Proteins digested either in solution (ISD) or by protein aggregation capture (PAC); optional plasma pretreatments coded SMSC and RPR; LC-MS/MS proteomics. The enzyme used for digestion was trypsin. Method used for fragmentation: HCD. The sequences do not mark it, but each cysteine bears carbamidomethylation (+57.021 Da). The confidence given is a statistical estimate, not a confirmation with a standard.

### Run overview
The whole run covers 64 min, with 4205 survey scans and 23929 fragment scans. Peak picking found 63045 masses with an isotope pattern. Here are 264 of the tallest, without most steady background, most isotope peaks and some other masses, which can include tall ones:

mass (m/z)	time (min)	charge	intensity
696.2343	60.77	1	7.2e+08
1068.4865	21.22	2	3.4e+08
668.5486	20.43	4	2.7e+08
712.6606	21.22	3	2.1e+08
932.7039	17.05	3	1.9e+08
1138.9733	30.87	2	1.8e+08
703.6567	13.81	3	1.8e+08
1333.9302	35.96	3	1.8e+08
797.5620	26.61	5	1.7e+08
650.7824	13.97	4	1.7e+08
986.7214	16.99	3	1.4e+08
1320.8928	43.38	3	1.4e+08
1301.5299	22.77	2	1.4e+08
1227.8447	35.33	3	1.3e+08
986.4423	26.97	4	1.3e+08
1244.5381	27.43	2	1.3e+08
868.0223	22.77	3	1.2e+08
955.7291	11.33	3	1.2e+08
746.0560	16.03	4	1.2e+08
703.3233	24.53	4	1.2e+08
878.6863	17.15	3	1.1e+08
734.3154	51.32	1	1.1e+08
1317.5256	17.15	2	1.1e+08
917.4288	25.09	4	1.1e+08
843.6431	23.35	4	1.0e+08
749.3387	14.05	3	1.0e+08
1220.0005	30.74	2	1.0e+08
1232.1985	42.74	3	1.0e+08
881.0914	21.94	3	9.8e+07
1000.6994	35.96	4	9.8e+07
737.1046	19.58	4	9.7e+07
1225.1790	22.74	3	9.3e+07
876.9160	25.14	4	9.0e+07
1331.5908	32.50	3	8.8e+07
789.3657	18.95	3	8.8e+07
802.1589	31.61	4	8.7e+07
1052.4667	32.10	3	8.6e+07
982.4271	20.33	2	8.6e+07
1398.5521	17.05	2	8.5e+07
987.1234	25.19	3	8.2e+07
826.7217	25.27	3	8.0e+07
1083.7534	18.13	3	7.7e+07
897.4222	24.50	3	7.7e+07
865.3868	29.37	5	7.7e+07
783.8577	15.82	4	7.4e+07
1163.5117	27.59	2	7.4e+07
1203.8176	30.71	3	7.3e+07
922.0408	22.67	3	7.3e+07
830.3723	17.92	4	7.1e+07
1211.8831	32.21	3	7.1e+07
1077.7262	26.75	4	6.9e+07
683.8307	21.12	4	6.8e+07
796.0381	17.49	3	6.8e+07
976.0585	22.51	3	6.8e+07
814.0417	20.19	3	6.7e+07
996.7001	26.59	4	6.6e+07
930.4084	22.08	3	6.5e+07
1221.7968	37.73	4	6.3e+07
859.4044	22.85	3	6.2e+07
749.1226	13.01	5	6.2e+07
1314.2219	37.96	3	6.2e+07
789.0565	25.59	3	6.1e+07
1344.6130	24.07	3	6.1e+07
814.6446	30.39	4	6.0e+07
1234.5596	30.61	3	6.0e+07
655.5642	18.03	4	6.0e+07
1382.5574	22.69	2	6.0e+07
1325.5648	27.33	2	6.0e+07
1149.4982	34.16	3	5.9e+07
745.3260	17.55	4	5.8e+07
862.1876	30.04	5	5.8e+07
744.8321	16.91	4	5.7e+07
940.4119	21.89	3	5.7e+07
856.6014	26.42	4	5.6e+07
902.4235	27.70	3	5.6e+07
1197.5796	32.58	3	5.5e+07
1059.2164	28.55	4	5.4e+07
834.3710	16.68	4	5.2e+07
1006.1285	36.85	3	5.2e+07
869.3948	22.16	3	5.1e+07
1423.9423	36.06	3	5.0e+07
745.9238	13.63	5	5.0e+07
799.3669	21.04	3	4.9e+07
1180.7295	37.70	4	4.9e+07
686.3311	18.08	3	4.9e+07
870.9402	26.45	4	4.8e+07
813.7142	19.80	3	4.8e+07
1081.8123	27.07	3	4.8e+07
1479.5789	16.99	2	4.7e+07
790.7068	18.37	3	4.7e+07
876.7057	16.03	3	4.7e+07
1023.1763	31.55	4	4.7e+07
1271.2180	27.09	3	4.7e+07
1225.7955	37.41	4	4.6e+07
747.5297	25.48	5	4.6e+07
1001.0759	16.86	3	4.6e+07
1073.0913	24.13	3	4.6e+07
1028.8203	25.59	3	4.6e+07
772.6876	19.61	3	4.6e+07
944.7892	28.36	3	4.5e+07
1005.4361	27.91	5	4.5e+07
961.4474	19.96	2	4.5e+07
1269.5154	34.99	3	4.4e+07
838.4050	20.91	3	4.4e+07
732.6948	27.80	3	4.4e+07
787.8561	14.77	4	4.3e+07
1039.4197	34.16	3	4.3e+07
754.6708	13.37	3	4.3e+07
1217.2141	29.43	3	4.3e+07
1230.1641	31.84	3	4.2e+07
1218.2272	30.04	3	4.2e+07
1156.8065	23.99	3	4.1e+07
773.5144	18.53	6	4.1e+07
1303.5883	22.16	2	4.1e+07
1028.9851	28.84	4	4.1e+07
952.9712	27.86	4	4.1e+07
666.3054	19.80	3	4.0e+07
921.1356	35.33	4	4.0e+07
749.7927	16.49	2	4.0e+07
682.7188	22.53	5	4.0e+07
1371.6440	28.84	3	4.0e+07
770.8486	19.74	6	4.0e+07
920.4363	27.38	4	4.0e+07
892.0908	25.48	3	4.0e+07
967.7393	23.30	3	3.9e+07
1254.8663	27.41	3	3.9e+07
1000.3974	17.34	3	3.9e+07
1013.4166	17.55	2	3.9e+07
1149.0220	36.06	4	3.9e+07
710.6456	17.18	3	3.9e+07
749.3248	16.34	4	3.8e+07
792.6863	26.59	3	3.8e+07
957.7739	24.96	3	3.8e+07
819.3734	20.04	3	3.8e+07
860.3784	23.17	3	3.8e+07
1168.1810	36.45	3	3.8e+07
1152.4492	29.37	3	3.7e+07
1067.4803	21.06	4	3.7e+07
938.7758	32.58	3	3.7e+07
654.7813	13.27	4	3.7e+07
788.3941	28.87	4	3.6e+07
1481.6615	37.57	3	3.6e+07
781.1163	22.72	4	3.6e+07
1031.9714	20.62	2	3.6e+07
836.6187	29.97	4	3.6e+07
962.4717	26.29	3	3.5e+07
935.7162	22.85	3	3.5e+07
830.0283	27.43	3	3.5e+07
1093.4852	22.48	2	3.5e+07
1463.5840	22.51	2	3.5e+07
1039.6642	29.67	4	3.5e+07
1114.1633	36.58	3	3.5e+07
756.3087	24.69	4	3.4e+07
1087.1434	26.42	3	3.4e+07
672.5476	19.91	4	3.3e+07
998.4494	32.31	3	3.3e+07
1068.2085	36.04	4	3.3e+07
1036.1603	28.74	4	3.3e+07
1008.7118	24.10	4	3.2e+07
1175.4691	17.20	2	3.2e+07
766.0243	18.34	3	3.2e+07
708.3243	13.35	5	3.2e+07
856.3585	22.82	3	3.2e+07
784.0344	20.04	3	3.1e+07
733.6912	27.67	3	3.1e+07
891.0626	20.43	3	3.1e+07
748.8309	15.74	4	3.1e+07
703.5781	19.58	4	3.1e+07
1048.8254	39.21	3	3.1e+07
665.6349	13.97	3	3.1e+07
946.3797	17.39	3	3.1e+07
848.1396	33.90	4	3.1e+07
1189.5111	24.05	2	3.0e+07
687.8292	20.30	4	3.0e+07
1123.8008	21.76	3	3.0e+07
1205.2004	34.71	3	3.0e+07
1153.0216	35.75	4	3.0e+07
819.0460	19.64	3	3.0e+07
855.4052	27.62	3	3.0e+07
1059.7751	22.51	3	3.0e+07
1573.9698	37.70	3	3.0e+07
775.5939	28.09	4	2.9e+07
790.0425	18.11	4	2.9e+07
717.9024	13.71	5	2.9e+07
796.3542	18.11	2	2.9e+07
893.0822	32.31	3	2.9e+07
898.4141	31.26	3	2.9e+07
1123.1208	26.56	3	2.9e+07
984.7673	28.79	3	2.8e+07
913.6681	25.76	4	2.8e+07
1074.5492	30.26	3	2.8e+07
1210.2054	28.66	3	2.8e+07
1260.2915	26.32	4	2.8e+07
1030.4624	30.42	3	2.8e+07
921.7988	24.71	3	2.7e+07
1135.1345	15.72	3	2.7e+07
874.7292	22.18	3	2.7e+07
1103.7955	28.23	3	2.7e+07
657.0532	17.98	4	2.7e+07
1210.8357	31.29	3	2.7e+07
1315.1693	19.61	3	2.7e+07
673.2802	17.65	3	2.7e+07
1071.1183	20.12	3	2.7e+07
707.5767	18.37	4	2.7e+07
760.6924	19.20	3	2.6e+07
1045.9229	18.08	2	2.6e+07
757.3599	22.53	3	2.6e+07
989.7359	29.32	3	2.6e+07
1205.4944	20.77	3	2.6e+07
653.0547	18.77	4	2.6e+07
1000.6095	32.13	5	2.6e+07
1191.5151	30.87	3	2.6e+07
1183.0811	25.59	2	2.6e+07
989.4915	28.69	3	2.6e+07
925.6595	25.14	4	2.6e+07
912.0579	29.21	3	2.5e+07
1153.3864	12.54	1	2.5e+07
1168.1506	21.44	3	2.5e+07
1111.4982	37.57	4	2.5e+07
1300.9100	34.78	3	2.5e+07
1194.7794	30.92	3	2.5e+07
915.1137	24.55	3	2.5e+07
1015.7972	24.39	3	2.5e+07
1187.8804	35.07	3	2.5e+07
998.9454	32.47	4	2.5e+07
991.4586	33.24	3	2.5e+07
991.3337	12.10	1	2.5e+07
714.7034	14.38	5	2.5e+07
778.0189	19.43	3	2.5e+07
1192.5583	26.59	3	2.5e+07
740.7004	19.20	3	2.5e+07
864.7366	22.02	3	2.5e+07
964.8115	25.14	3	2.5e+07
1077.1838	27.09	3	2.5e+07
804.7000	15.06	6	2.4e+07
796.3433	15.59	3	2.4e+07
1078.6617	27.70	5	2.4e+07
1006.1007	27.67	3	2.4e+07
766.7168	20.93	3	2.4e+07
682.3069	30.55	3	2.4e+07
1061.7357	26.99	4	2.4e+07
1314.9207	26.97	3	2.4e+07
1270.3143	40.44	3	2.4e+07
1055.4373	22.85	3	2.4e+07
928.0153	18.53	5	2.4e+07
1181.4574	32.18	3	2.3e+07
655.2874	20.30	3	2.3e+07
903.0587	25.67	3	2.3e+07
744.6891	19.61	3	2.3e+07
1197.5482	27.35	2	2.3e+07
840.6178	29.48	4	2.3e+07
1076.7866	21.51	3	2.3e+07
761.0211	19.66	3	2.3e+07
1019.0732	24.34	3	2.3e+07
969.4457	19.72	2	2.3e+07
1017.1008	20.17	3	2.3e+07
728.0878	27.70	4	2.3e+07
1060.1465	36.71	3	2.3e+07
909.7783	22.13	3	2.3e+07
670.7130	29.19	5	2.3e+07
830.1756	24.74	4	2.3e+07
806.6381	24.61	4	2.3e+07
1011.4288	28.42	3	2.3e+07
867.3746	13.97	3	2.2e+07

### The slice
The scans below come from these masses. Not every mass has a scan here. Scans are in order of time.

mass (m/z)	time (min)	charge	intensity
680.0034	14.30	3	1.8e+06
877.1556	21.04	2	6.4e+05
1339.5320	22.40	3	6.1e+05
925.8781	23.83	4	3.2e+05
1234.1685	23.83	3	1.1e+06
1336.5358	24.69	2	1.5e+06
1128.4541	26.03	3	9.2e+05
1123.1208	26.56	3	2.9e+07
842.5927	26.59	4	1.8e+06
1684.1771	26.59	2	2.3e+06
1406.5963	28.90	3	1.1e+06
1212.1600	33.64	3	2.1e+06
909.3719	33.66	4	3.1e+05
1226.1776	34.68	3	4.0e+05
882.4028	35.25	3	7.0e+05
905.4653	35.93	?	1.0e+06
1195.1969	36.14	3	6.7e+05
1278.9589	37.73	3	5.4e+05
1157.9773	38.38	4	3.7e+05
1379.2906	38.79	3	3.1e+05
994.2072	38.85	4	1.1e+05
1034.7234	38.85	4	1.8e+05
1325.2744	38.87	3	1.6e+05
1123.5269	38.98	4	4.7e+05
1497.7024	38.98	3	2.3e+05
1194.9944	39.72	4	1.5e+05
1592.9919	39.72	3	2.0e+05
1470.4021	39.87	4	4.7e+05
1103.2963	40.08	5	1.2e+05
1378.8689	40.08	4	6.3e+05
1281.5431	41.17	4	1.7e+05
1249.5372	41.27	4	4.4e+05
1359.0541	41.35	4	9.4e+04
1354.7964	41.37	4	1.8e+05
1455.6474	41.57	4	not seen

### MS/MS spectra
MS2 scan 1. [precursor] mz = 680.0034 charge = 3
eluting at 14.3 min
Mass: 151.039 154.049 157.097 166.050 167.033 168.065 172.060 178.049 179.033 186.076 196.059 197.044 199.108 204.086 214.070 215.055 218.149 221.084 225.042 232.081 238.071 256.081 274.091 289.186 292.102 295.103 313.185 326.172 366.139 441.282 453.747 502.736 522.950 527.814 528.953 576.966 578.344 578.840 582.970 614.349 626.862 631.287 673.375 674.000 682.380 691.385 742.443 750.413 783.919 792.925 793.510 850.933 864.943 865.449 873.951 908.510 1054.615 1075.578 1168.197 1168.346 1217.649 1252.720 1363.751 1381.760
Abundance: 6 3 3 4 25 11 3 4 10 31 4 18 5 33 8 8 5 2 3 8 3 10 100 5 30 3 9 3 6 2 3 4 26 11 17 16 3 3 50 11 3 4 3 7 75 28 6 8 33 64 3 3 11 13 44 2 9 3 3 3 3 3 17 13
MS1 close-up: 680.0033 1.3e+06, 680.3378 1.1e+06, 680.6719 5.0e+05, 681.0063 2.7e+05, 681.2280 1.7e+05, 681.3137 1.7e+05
Peak annotations: 274.091 (NeuAc-H2O oxonium) | 792.925 (Y1++) | 204.086 (HexNAc oxonium) | 186.076 (HexNAc-H2O oxonium) | 292.102 (NeuAc oxonium) | 691.385 (Y0++) | 528.953 (Y1+++) | 1381.760 (Y0) | 614.349 (y6) | 168.065 (HexNAc-2H2O oxonium) | 527.814 (y10++) | 313.185 (int. PSK) | 1054.615 (y10) | 750.413 (b7-H2O) | 366.139 (HexHexNAc oxonium) | 742.443 (y7) | 289.186 (y3) | 218.149 (y2) | 199.108 (a2) | 626.862 (y12++) | 578.344 (y11++) | 1075.578 (b10-H2O) | 1217.649 (b12-H2O) | 1252.720 (y12) | 326.172 (int. PVE) | 441.282 (int. PSKK)
Proposed sequence: EPTPSKKPVEAAK + O-linked sugar of composition HexNAc1Hex1NeuAc1 (+656.228 Da) (site open) [highly likely]

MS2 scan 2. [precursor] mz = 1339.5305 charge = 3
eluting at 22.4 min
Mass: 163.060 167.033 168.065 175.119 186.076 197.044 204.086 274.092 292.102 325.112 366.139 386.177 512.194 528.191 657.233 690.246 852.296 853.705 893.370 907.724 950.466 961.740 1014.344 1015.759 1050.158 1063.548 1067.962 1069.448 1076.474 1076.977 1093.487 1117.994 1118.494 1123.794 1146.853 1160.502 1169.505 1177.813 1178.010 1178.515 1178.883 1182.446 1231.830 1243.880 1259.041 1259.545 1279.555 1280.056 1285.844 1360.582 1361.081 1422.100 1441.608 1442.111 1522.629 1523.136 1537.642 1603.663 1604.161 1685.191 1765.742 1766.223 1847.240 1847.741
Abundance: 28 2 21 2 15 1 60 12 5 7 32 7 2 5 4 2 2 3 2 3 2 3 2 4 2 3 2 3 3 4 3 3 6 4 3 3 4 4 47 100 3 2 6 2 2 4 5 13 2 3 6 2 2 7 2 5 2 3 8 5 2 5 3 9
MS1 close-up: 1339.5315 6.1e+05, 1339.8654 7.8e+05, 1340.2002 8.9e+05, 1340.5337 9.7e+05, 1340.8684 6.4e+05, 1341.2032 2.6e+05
Peak annotations: 1178.515 (Y1++ isotope) | 204.086 (HexNAc oxonium) | 1178.010 (Y1++) | 366.139 (HexHexNAc oxonium) | 168.065 (HexNAc-2H2O oxonium) | 186.076 (HexNAc-H2O oxonium) | 1280.056 (Y2++ isotope) | 386.177 (b3) | 1361.081 (Y3++ isotope) | 1279.555 (Y2++) | 1523.136 (Y5++ isotope) | 528.191 (Hex2HexNAc oxonium) | 1076.977 (Y0++ isotope) | 1360.582 (Y3++) | 1076.474 (Y0++) | 1522.629 (Y5++) | 175.119 (y1) | 1182.446 (b10) | 1441.608 (Y4++) | 893.370 (b8) | 1537.642 (b13)
Proposed sequence: RNDAGSYECEIQNPASANR carrying about 1865 Da of N-glycan of unsettled composition [highly likely]

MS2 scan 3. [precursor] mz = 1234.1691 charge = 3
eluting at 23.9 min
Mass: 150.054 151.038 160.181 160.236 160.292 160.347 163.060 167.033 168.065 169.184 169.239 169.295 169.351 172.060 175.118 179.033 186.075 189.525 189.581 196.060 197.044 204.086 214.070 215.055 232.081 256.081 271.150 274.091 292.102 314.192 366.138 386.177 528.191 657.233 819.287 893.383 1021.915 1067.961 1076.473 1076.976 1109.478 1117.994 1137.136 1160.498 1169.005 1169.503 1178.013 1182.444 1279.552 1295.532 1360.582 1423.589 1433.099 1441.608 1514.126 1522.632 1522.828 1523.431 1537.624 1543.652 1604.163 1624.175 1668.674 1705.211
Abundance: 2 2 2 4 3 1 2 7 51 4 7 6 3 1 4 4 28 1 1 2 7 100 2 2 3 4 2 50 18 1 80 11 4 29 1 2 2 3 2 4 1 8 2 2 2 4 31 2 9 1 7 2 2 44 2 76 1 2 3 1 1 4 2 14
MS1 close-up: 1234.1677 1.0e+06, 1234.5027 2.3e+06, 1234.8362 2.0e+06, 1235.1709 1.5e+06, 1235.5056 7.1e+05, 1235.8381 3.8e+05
Peak annotations: 204.086 (HexNAc oxonium) | 366.138 (HexHexNAc oxonium) | 1522.632 (Y5++) | 168.065 (HexNAc-2H2O oxonium) | 274.091 (NeuAc-H2O oxonium) | 1441.608 (Y4++) | 1178.013 (Y1++) | 657.233 (HexHexNAcNeuAc oxonium) | 186.075 (HexNAc-H2O oxonium) | 292.102 (NeuAc oxonium) | 386.177 (b3) | 1279.552 (Y2++) | 1360.582 (Y3++) | 528.191 (Hex2HexNAc oxonium) | 175.118 (y1) | 1076.976 (Y0++ isotope) | 1537.624 (b13) | 1076.473 (Y0++) | 1423.589 (b12) | 1182.444 (b10) | 271.150 (b2) | 1295.532 (b11)
Proposed sequence: RNDAGSYECEIQNPASAN(HexNAc3Hex4NeuAc1)R [highly likely]

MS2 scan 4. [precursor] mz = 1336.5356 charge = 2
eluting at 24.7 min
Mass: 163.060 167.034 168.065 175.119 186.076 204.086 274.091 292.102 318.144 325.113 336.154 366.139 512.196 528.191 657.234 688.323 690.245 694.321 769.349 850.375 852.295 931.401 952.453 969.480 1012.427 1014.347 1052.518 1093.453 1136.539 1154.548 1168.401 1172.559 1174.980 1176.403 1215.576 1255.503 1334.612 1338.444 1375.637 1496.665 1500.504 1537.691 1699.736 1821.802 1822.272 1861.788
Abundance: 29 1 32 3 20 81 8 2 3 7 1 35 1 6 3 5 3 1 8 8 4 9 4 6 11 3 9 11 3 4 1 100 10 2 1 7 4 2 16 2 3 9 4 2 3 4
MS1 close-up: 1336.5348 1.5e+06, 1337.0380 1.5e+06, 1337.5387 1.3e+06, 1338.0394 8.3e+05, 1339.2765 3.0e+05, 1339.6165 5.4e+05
Peak annotations: 1172.559 (Y1) | 204.086 (HexNAc oxonium) | 366.139 (HexHexNAc oxonium) | 168.065 (HexNAc-2H2O oxonium) | 186.076 (HexNAc-H2O oxonium) | 1375.637 (Y2) | 1537.691 (Y3) | 931.401 (Y5++) | 850.375 (Y4++) | 769.349 (Y3++) | 969.480 (Y0) | 528.191 (Hex2HexNAc oxonium) | 688.323 (Y2++) | 1699.736 (Y4) | 1861.788 (Y5) | 175.119 (y1) | 318.144 (b3-H2O) | 336.154 (b3) | 694.321 (b6)
Proposed sequence: STFINMTR, glycosylated (about 1703 Da of glycan, composition uncertain) [highly likely]

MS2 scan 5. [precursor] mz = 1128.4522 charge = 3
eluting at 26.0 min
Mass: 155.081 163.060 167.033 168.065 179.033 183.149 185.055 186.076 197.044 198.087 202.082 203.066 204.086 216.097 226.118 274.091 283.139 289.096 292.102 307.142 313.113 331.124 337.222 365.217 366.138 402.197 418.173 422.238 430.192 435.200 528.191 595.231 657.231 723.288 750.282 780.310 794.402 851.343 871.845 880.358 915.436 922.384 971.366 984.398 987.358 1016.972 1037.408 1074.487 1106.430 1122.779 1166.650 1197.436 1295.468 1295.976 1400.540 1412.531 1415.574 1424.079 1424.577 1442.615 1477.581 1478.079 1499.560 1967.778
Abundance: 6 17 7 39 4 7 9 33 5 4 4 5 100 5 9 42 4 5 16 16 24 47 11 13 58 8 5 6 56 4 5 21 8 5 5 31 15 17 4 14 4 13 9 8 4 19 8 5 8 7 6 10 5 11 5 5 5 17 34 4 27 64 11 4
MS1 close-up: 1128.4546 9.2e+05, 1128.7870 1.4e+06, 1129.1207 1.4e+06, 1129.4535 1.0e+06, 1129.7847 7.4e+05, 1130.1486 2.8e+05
Peak annotations: none made
Proposed sequence: not identified

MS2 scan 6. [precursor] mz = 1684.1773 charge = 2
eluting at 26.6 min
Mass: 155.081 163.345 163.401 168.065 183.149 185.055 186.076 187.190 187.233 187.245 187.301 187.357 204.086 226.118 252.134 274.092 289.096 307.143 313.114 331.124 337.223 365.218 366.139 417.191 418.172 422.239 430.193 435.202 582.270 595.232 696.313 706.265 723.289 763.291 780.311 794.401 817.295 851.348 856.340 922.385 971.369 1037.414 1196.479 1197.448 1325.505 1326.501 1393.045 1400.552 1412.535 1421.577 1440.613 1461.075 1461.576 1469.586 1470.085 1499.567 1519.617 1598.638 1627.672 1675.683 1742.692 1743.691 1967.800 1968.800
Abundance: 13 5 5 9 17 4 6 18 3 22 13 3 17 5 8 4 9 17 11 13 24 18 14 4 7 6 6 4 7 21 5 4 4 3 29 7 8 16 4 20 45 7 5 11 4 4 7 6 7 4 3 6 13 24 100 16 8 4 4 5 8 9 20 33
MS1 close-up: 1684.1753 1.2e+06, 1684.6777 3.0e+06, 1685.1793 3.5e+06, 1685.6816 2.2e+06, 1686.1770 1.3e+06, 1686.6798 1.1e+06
Peak annotations: 1968.800 (y18 isotope) | 780.311 (y6) | 1469.586 (y27++) | 595.232 (y4) | 1967.800 (y18) | 922.385 (y8) | 365.218 (int. PGPI) | 307.143 (y2) | 1499.567 (y13) | 851.348 (y7) | 1461.576 (y27-NH3++ isotope) | 331.124 (b3) | 313.114 (b3-H2O) | 1197.448 (y10) | 1743.691 (y16 isotope) | 1742.692 (y16) | 252.134 (int. PGP) | 1412.535 (y12) | 582.270 (int. PGPIGC) | 418.172 (y3-NH3) | 794.401 (b8) | 1037.414 (y9) | 430.193 (b4) | 1400.552 (b13) | 422.239 (int. PGPIG) | 1461.075 (y27-NH3++) | 435.202 (y3) | 417.191 (y3-H2O) | 185.055 (b2-H2O) | 706.265 (y5-NH3) | 1326.501 (y11 isotope) | 1598.638 (y14) | 723.289 (y5) | 1325.505 (y11) | 763.291 (y6-NH3)
Proposed sequence: DSQVPGPIGCNCDPQGSVSSQCDAAGQCQCK [almost certain]

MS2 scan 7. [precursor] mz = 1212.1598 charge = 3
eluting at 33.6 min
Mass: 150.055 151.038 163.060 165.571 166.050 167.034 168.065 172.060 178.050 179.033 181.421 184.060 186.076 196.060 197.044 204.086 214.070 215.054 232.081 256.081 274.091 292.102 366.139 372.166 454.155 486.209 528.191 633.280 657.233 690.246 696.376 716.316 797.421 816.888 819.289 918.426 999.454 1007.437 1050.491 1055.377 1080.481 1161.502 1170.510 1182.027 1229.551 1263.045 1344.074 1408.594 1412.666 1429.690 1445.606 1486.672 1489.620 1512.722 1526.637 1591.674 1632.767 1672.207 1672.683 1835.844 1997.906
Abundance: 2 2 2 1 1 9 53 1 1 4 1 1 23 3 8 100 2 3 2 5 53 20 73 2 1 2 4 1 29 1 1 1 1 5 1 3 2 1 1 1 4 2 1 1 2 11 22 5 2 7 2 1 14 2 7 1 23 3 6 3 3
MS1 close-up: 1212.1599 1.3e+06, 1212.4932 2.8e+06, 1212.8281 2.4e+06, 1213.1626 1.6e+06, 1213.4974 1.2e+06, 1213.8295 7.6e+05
Peak annotations: 204.086 (HexNAc oxonium) | 366.139 (HexHexNAc oxonium) | 168.065 (HexNAc-2H2O oxonium) | 274.091 (NeuAc-H2O oxonium) | 657.233 (HexHexNAcNeuAc oxonium) | 186.076 (HexNAc-H2O oxonium) | 1632.767 (Y1) | 292.102 (NeuAc oxonium) | 1429.690 (Y0) | 816.888 (Y1++) | 1080.481 (Y4++) | 528.191 (Hex2HexNAc oxonium) | 1835.844 (Y2) | 1997.906 (Y3) | 918.426 (Y2++) | 1161.502 (Y5++) | 999.454 (Y3++) | 372.166 (b3) | 486.209 (b4) | 797.421 (y6) | 633.280 (b5) | 696.376 (y5) | 716.316 (b6-H2O) | 1007.437 (b8) | 1170.510 (b9)
Proposed sequence: SFHN(HexNAc4Hex5NeuAc2)FTLCYIK [highly likely]

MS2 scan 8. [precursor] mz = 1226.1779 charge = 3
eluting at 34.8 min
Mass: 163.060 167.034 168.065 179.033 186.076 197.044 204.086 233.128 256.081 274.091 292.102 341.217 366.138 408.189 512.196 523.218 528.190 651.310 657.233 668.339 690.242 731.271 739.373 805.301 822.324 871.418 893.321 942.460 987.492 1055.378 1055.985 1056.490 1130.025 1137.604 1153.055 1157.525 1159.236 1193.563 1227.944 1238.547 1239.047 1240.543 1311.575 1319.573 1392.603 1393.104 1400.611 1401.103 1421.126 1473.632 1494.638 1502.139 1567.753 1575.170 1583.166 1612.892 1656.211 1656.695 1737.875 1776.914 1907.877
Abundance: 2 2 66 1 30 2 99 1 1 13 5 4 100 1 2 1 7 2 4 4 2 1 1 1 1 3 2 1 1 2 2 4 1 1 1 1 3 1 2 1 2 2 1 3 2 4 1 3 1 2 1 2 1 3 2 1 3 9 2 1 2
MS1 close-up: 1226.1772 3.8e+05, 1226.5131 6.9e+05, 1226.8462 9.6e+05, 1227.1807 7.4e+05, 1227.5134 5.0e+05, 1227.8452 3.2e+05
Peak annotations: 366.138 (HexHexNAc oxonium) | 204.086 (HexNAc oxonium) | 168.065 (HexNAc-2H2O oxonium) | 186.076 (HexNAc-H2O oxonium) | 528.190 (Hex2HexNAc oxonium) | 1056.490 (Y1++ isotope) | 668.339 (y5) | 1401.103 (Y5++ isotope) | 512.196 (HexHexNAcFuc oxonium) | 1055.985 (Y1++) | 1239.047 (Y3++ isotope) | 1907.877 (Y0) | 651.310 (y5-NH3) | 1240.543 (b11) | 739.373 (y6) | 1238.547 (Y3++) | 822.324 (b7) | 1157.525 (Y2++) | 1400.611 (Y5++) | 987.492 (y8) | 408.189 (int. PYF) | 805.301 (b7-NH3)
Proposed sequence: SLDNDNYVFTAPYFNK carrying about 1769 Da of N-glycan of unsettled composition [highly likely]

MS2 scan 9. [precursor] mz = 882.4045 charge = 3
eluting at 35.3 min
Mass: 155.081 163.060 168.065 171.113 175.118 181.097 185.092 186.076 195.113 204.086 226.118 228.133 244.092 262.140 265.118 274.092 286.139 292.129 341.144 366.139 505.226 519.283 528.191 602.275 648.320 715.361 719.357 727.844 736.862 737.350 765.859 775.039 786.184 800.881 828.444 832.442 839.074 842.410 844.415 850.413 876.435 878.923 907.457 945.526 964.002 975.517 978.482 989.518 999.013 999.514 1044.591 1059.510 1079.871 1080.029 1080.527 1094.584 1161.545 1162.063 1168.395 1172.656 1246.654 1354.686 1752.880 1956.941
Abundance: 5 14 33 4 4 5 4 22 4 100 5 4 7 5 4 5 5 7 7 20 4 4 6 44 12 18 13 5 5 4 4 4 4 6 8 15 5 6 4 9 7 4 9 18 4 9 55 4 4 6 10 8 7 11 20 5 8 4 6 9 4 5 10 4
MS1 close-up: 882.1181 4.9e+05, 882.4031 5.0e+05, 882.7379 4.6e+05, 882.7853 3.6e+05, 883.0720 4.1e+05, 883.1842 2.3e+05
Peak annotations: 204.086 (HexNAc oxonium) | 978.482 (Y1++) | 602.275 (y5) | 168.065 (HexNAc-2H2O oxonium) | 186.076 (HexNAc-H2O oxonium) | 1080.527 (Y2++ isotope) | 366.139 (HexHexNAc oxonium) | 715.361 (y6) | 1080.029 (Y2++) | 1752.880 (Y0) | 975.517 (y8) | 828.444 (y7) | 244.092 (int. DQ) | 341.144 (int. PDQ) | 528.191 (Hex2HexNAc oxonium) | 262.140 (y2) | 265.118 (b2) | 1246.654 (y11) | 505.226 (y4)
Proposed sequence: YTGNASALFILPDQDK, glycosylated (about 892 Da of glycan, composition uncertain) [highly likely]

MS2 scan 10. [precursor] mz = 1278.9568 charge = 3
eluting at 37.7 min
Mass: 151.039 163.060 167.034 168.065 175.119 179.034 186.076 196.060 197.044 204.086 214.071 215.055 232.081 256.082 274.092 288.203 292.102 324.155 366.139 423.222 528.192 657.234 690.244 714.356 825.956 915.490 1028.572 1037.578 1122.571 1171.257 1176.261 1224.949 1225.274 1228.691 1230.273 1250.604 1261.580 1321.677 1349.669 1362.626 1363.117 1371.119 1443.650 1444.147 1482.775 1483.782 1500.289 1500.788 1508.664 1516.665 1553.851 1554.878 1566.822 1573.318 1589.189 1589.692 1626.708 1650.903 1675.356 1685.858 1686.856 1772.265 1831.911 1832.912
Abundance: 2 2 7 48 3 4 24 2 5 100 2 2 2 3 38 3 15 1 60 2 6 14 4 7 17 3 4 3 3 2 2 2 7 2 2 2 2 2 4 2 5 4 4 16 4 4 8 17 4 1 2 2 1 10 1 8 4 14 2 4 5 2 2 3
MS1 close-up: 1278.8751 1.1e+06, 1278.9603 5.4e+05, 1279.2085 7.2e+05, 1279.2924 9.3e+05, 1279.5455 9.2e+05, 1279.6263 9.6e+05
Peak annotations: 204.086 (HexNAc oxonium) | 366.139 (HexHexNAc oxonium) | 168.065 (HexNAc-2H2O oxonium) | 186.076 (HexNAc-H2O oxonium) | 825.956 (y15++) | 1500.788 (Y1++ isotope) | 1650.903 (y15) | 1573.318 (Y1+Fuc++) | 1500.289 (Y1++) | 528.192 (Hex2HexNAc oxonium) | 1028.572 (y9) | 288.203 (y2) | 915.490 (y8) | 175.119 (y1) | 1228.691 (y11) | 1230.273 (Y5+++) | 1176.261 (Y4+++) | 423.222 (int. VPPE) | 1553.851 (y14) | 324.155 (int. PPE)
Proposed sequence: RSNYTPITNVPPEVTVLTNSPVELR, glycosylated (about 1038 Da of glycan, composition uncertain) [highly likely]

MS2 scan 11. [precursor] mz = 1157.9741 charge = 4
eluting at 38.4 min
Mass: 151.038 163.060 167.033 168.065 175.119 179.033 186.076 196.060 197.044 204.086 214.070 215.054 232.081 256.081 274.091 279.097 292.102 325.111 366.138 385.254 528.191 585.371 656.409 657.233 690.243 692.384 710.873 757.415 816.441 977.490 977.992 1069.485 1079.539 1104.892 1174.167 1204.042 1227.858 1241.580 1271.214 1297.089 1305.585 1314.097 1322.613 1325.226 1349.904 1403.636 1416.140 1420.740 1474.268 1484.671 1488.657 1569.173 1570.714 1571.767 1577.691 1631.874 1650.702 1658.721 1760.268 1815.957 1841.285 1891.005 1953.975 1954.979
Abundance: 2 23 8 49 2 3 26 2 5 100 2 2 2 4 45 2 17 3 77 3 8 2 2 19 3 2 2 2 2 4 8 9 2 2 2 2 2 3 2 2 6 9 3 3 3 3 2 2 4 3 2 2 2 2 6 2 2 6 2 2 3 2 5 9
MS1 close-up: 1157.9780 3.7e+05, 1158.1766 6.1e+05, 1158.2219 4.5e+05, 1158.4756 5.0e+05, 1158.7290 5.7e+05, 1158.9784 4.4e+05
Peak annotations: none made
Proposed sequence: unknown

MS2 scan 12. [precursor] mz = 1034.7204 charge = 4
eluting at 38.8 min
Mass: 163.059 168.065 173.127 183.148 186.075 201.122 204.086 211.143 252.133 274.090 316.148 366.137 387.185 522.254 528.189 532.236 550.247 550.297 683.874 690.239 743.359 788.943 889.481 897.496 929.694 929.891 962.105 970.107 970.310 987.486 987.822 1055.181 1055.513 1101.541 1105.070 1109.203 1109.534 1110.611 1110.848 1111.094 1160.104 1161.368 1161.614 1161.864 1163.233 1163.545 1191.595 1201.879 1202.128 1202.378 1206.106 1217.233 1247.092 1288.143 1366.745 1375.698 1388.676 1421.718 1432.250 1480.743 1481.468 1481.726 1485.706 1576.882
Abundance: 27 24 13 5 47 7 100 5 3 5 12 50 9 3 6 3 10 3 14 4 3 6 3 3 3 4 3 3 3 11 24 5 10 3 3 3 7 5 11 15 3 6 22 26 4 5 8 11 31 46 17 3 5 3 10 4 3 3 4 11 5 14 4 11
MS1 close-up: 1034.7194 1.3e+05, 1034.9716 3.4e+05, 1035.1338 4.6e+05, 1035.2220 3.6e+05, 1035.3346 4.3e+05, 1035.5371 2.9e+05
Peak annotations: 204.086 (HexNAc oxonium) | 366.137 (HexHexNAc oxonium) | 186.075 (HexNAc-H2O oxonium) | 987.822 (Y1+++ isotope) | 168.065 (HexNAc-2H2O oxonium) | 173.127 (a2) | 316.148 (b3) | 987.486 (Y1+++) | 1055.513 (Y2+++ isotope) | 550.247 (b5) | 387.185 (b4) | 1109.534 (Y3+++ isotope) | 201.122 (b2) | 528.189 (Hex2HexNAc oxonium) | 183.148 (int. PI-CO) | 211.143 (int. PI) | 1055.181 (Y2+++) | 522.254 (a5) | 1217.233 (Y5+++) | 532.236 (b5-H2O) | 1109.203 (Y3+++) | 550.297 (y4)
Proposed sequence: SLDAYPILNQAQALENHTEVQFQK plus an N-glycan near 1378 Da; its composition is open [highly likely]

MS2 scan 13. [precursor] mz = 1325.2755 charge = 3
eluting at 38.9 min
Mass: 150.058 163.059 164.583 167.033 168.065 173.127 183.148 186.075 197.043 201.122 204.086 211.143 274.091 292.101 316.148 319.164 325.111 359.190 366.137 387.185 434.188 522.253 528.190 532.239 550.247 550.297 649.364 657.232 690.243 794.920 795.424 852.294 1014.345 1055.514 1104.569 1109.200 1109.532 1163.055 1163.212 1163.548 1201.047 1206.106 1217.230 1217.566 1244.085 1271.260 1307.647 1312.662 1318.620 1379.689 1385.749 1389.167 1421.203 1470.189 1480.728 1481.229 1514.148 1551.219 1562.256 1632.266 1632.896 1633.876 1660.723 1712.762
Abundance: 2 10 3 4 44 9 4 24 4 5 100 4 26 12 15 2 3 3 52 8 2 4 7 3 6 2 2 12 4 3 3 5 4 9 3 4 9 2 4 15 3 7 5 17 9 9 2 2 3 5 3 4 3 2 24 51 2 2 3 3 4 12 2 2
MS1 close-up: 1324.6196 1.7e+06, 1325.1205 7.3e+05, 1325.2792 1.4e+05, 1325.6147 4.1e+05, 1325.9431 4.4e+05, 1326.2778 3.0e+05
Peak annotations: 204.086 (HexNAc oxonium) | 366.137 (HexHexNAc oxonium) | 1481.229 (Y1++ isotope) | 168.065 (HexNAc-2H2O oxonium) | 1480.728 (Y1++) | 186.075 (HexNAc-H2O oxonium) | 1217.566 (Y5+++ isotope) | 1163.548 (Y4+++ isotope) | 316.148 (b3) | 1109.532 (Y3+++ isotope) | 173.127 (a2) | 387.185 (b4) | 528.190 (Hex2HexNAc oxonium) | 550.247 (b5) | 1217.230 (Y5+++) | 201.122 (b2) | 1163.212 (Y4+++) | 522.253 (a5) | 211.143 (int. PI) | 183.148 (int. PI-CO) | 1109.200 (Y3+++) | 532.239 (b5-H2O) | 359.190 (a4) | 550.297 (y4) | 649.364 (y5)
Proposed sequence: SLDAYPILNQAQALENHTEVQFQK plus an N-glycan near 1216 Da; its composition is open [highly likely]

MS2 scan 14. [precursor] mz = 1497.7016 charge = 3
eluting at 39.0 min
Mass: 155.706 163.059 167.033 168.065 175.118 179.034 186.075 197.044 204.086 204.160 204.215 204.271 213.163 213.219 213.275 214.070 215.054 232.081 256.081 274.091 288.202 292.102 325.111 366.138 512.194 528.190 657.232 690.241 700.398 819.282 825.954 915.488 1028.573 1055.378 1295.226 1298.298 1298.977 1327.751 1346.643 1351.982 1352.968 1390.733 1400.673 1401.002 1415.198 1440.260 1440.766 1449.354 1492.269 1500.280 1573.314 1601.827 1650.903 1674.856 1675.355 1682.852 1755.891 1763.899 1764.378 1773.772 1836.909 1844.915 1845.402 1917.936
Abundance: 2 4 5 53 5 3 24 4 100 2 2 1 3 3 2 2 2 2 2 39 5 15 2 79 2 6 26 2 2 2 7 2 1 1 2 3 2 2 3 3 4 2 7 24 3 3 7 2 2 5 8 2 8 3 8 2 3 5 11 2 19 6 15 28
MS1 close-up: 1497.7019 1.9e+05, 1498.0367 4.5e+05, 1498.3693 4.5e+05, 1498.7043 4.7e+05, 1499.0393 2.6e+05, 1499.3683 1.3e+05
Peak annotations: 204.086 (HexNAc oxonium) | 366.138 (HexHexNAc oxonium) | 168.065 (HexNAc-2H2O oxonium) | 274.091 (NeuAc-H2O oxonium) | 657.232 (HexHexNAcNeuAc oxonium) | 186.075 (HexNAc-H2O oxonium) | 1845.402 (Y5++ isotope) | 292.102 (NeuAc oxonium) | 1650.903 (y15) | 1675.355 (Y2+Fuc++ isotope) | 1573.314 (Y1+Fuc++) | 825.954 (y15++) | 528.190 (Hex2HexNAc oxonium) | 1844.915 (Y5++) | 1500.280 (Y1++) | 288.202 (y2) | 175.118 (y1) | 1674.856 (Y2+Fuc++) | 1327.751 (y12) | 512.194 (HexHexNAcFuc oxonium) | 1601.827 (Y2++) | 1682.852 (Y3++) | 700.398 (y6) | 915.488 (y8) | 1028.573 (y9)
Proposed sequence: RSN(HexNAc3Hex4Fuc1NeuAc1)YTPITNVPPEVTVLTNSPVELR [highly likely]

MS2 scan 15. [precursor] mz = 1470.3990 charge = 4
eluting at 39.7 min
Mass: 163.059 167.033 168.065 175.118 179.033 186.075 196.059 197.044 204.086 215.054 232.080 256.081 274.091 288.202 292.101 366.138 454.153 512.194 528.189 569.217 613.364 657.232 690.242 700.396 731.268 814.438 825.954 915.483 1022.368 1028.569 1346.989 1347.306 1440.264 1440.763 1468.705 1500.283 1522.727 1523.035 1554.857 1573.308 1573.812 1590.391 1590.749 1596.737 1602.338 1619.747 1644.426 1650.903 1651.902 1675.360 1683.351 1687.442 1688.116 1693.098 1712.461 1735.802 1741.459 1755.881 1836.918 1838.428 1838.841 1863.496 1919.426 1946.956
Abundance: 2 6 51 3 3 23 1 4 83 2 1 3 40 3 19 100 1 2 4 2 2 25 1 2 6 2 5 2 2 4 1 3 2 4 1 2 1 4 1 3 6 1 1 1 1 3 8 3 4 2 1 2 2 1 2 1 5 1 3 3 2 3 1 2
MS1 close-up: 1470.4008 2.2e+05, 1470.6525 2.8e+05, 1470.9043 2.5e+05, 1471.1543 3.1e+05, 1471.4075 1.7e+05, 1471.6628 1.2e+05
Peak annotations: 366.138 (HexHexNAc oxonium) | 204.086 (HexNAc oxonium) | 168.065 (HexNAc-2H2O oxonium) | 274.091 (NeuAc-H2O oxonium) | 657.232 (HexHexNAcNeuAc oxonium) | 186.075 (HexNAc-H2O oxonium) | 292.101 (NeuAc oxonium) | 1573.812 (Y1+Fuc++ isotope) | 825.954 (y15++) | 528.189 (Hex2HexNAc oxonium) | 1651.902 (y15 isotope) | 1028.569 (y9) | 1650.903 (y15) | 175.118 (y1) | 1573.308 (Y1+Fuc++) | 288.202 (y2) | 512.194 (HexHexNAcFuc oxonium) | 915.483 (y8) | 700.396 (y6) | 814.438 (y7) | 1500.283 (Y1++) | 613.364 (y5)
Proposed sequence: RSN(HexNAc6Hex7Fuc1NeuAc2)YTPITNVPPEVTVLTNSPVELR with an M+1 precursor [highly likely]

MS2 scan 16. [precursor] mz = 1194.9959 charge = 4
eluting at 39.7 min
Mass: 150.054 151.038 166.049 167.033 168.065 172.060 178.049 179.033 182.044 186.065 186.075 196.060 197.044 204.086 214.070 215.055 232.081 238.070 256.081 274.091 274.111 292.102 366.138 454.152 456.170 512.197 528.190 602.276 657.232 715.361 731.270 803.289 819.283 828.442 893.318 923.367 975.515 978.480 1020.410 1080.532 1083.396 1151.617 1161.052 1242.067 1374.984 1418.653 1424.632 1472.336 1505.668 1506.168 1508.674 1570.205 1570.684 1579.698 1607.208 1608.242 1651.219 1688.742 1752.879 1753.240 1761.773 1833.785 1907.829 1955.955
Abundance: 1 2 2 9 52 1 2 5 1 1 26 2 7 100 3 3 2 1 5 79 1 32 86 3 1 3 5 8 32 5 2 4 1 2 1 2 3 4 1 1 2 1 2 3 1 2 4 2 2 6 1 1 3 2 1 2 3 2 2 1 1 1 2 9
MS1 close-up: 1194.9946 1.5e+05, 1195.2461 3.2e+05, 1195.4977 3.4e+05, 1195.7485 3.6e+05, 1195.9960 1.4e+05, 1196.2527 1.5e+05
Peak annotations: 204.086 (HexNAc oxonium) | 366.138 (HexHexNAc oxonium) | 274.091 (NeuAc-H2O oxonium) | 168.065 (HexNAc-2H2O oxonium) | 292.102 (NeuAc oxonium) | 657.232 (HexHexNAcNeuAc oxonium) | 186.075 (HexNAc-H2O oxonium) | 1955.955 (Y1) | 602.276 (y5) | 715.361 (y6) | 528.190 (Hex2HexNAc oxonium) | 978.480 (Y1++) | 512.197 (HexHexNAcFuc oxonium) | 975.515 (y8) | 1242.067 (Y4++) | 1752.879 (Y0) | 1161.052 (Y3++) | 828.442 (y7) | 1151.617 (b11) | 456.170 (int. PDQD)
Proposed sequence: YTGNASALFILPDQDK with an N-glycan of about 3024 Da, composition not settled [highly likely]

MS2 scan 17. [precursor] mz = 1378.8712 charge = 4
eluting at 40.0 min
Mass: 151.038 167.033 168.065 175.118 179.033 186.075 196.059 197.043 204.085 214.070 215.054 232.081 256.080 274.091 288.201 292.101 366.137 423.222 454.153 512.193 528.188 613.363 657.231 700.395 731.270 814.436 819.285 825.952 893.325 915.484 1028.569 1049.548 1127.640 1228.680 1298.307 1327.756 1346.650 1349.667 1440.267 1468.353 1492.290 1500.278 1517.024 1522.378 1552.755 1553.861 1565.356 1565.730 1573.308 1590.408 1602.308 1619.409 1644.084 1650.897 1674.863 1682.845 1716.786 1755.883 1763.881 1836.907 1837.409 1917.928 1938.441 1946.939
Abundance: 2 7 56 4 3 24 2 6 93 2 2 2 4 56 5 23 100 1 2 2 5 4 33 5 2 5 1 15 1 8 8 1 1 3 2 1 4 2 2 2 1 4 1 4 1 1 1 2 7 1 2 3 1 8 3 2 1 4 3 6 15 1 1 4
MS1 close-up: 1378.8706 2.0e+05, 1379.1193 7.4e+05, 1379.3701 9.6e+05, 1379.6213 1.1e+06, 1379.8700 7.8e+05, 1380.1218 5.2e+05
Peak annotations: 366.137 (HexHexNAc oxonium) | 204.085 (HexNAc oxonium) | 274.091 (NeuAc-H2O oxonium) | 168.065 (HexNAc-2H2O oxonium) | 657.231 (HexHexNAcNeuAc oxonium) | 186.075 (HexNAc-H2O oxonium) | 292.101 (NeuAc oxonium) | 825.952 (y15++) | 1650.897 (y15) | 1028.569 (y9) | 915.484 (y8) | 1573.308 (Y1+Fuc++) | 814.436 (y7) | 288.201 (y2) | 700.395 (y6) | 528.188 (Hex2HexNAc oxonium) | 175.118 (y1) | 613.363 (y5) | 1500.278 (Y1++) | 1228.680 (y11) | 1763.881 (Y4++) | 1682.845 (Y3++) | 512.193 (HexHexNAcFuc oxonium) | 1327.756 (y12) | 1127.640 (y10) | 423.222 (int. VPPE)
Proposed sequence: RSN(HexNAc5Hex6Fuc1NeuAc2)YTPITNVPPEVTVLTNSPVELR [highly likely]

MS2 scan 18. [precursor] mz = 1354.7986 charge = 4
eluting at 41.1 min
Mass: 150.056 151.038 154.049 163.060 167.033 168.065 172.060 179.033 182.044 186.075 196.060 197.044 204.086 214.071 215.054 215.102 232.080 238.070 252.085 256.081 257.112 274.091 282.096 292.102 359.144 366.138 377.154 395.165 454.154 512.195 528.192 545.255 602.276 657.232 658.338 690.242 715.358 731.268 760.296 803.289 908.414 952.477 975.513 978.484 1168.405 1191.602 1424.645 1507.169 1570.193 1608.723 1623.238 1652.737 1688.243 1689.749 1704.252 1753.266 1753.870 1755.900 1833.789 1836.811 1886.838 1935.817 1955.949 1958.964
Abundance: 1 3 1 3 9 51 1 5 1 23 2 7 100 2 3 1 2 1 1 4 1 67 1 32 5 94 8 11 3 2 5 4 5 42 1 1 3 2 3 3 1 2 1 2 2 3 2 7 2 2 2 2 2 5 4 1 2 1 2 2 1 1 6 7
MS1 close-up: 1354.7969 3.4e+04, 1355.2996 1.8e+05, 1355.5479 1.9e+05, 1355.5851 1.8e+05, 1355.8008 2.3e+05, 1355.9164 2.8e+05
Peak annotations: none made
Proposed sequence: not identified

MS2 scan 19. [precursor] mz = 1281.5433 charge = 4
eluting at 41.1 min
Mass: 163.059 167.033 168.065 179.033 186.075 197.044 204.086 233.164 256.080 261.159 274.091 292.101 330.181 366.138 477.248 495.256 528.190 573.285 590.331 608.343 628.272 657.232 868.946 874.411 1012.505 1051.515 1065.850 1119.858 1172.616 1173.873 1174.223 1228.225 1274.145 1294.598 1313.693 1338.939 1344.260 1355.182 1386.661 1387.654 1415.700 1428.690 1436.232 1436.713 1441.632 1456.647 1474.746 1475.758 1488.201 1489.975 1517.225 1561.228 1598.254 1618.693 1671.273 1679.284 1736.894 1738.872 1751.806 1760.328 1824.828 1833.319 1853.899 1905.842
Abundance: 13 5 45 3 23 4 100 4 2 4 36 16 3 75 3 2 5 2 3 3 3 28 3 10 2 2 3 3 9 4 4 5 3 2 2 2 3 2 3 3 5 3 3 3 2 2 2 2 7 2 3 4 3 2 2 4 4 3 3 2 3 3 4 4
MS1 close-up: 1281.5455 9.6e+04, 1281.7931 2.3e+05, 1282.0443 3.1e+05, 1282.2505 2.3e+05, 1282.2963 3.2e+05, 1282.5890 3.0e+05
Peak annotations: none made
Proposed sequence: unknown

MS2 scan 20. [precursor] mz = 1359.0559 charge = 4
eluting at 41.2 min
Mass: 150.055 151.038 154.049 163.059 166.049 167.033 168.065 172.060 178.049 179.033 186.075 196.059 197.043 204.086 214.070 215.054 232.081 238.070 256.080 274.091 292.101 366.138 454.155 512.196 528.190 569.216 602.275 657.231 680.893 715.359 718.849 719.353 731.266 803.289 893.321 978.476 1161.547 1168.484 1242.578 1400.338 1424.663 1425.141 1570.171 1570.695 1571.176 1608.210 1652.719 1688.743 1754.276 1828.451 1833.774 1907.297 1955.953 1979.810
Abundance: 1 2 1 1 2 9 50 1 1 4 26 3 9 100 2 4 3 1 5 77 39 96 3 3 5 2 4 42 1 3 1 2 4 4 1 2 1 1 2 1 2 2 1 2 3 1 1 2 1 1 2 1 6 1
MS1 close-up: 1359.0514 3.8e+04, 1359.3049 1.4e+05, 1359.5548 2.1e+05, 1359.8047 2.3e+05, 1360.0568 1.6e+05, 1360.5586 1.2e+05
Peak annotations: none made
Proposed sequence: none found

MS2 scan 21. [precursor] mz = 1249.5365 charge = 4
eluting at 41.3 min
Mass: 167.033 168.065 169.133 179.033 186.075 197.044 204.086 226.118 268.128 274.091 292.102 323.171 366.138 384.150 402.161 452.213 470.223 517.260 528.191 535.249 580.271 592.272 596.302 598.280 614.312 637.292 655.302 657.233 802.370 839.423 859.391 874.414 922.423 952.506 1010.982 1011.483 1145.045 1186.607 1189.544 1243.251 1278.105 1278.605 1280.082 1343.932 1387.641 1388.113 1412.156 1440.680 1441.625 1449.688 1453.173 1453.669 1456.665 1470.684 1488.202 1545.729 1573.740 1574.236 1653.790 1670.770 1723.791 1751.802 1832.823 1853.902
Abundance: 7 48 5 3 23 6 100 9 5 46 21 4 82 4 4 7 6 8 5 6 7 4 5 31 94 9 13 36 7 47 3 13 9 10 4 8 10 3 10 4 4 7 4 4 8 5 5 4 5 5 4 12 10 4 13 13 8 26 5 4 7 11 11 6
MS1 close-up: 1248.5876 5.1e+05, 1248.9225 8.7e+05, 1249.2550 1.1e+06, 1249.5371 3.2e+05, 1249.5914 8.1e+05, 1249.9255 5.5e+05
Peak annotations: none made
Proposed sequence: none found

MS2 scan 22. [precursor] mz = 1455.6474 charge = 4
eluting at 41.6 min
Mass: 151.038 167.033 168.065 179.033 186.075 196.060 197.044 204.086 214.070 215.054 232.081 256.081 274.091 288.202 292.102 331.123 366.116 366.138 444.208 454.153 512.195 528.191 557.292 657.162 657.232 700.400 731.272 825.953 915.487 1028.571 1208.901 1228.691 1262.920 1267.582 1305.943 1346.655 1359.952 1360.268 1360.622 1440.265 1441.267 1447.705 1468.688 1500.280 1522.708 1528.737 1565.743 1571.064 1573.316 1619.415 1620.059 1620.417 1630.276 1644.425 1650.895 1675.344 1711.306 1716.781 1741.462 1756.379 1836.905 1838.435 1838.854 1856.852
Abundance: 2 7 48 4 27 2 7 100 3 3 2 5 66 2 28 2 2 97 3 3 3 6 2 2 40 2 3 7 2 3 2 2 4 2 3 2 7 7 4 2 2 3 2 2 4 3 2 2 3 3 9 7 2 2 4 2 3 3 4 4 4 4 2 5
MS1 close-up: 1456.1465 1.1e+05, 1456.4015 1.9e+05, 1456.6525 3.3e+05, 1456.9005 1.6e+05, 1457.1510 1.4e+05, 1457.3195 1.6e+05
Peak annotations: none made
Proposed sequence: none found

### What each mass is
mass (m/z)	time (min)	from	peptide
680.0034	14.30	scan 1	EPTPSKKPVEAAK + O-linked sugar of composition HexNAc1Hex1NeuAc1 (+656.228 Da) (site open)
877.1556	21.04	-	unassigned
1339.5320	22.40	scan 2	RNDAGSYECEIQNPASANR plus an N-glycan near 1865 Da; its composition is open
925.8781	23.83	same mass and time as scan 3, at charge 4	RNDAGSYECEIQNPASAN(HexNAc3Hex4NeuAc1)R
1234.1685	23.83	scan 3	RNDAGSYECEIQNPASAN(HexNAc3Hex4NeuAc1)R
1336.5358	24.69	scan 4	STFINMTR, glycosylated (about 1703 Da of glycan, composition uncertain)
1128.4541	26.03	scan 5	unassigned
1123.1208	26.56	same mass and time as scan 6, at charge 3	DSQVPGPIGCNCDPQGSVSSQCDAAGQCQCK
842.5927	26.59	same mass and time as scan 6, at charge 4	DSQVPGPIGCNCDPQGSVSSQCDAAGQCQCK
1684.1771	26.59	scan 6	DSQVPGPIGCNCDPQGSVSSQCDAAGQCQCK
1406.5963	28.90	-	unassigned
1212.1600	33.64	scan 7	SFHN(HexNAc4Hex5NeuAc2)FTLCYIK
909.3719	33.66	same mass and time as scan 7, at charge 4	SFHN(HexNAc4Hex5NeuAc2)FTLCYIK
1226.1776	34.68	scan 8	SLDNDNYVFTAPYFNK, glycosylated (about 1769 Da of glycan, composition uncertain)
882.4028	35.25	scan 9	YTGNASALFILPDQDK with an N-glycan of about 892 Da, composition not settled
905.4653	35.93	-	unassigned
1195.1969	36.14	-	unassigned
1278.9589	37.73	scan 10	RSNYTPITNVPPEVTVLTNSPVELR, glycosylated (about 1038 Da of glycan, composition uncertain)
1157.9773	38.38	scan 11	unassigned
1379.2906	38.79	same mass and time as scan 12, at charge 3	SLDAYPILNQAQALENHTEVQFQK carrying about 1378 Da of N-glycan of unsettled composition
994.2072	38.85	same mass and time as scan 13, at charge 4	SLDAYPILNQAQALENHTEVQFQK with an N-glycan of about 1216 Da, composition not settled
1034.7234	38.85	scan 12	SLDAYPILNQAQALENHTEVQFQK plus an N-glycan near 1378 Da; its composition is open
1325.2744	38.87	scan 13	SLDAYPILNQAQALENHTEVQFQK with an N-glycan of about 1216 Da, composition not settled
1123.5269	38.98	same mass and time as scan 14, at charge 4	RSN(HexNAc3Hex4Fuc1NeuAc1)YTPITNVPPEVTVLTNSPVELR
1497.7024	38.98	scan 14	RSN(HexNAc3Hex4Fuc1NeuAc1)YTPITNVPPEVTVLTNSPVELR
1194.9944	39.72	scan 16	YTGNASALFILPDQDK with an N-glycan of about 3024 Da, composition not settled
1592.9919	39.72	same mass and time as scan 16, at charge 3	YTGNASALFILPDQDK with an N-glycan of about 3024 Da, composition not settled
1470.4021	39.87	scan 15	RSN(HexNAc6Hex7Fuc1NeuAc2)YTPITNVPPEVTVLTNSPVELR with an M+1 precursor
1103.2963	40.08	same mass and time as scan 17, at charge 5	RSN(HexNAc5Hex6Fuc1NeuAc2)YTPITNVPPEVTVLTNSPVELR
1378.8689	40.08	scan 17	RSN(HexNAc5Hex6Fuc1NeuAc2)YTPITNVPPEVTVLTNSPVELR
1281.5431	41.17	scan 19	unassigned
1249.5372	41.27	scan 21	unassigned
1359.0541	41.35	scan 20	unassigned
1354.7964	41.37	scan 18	unassigned
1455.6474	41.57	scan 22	unassigned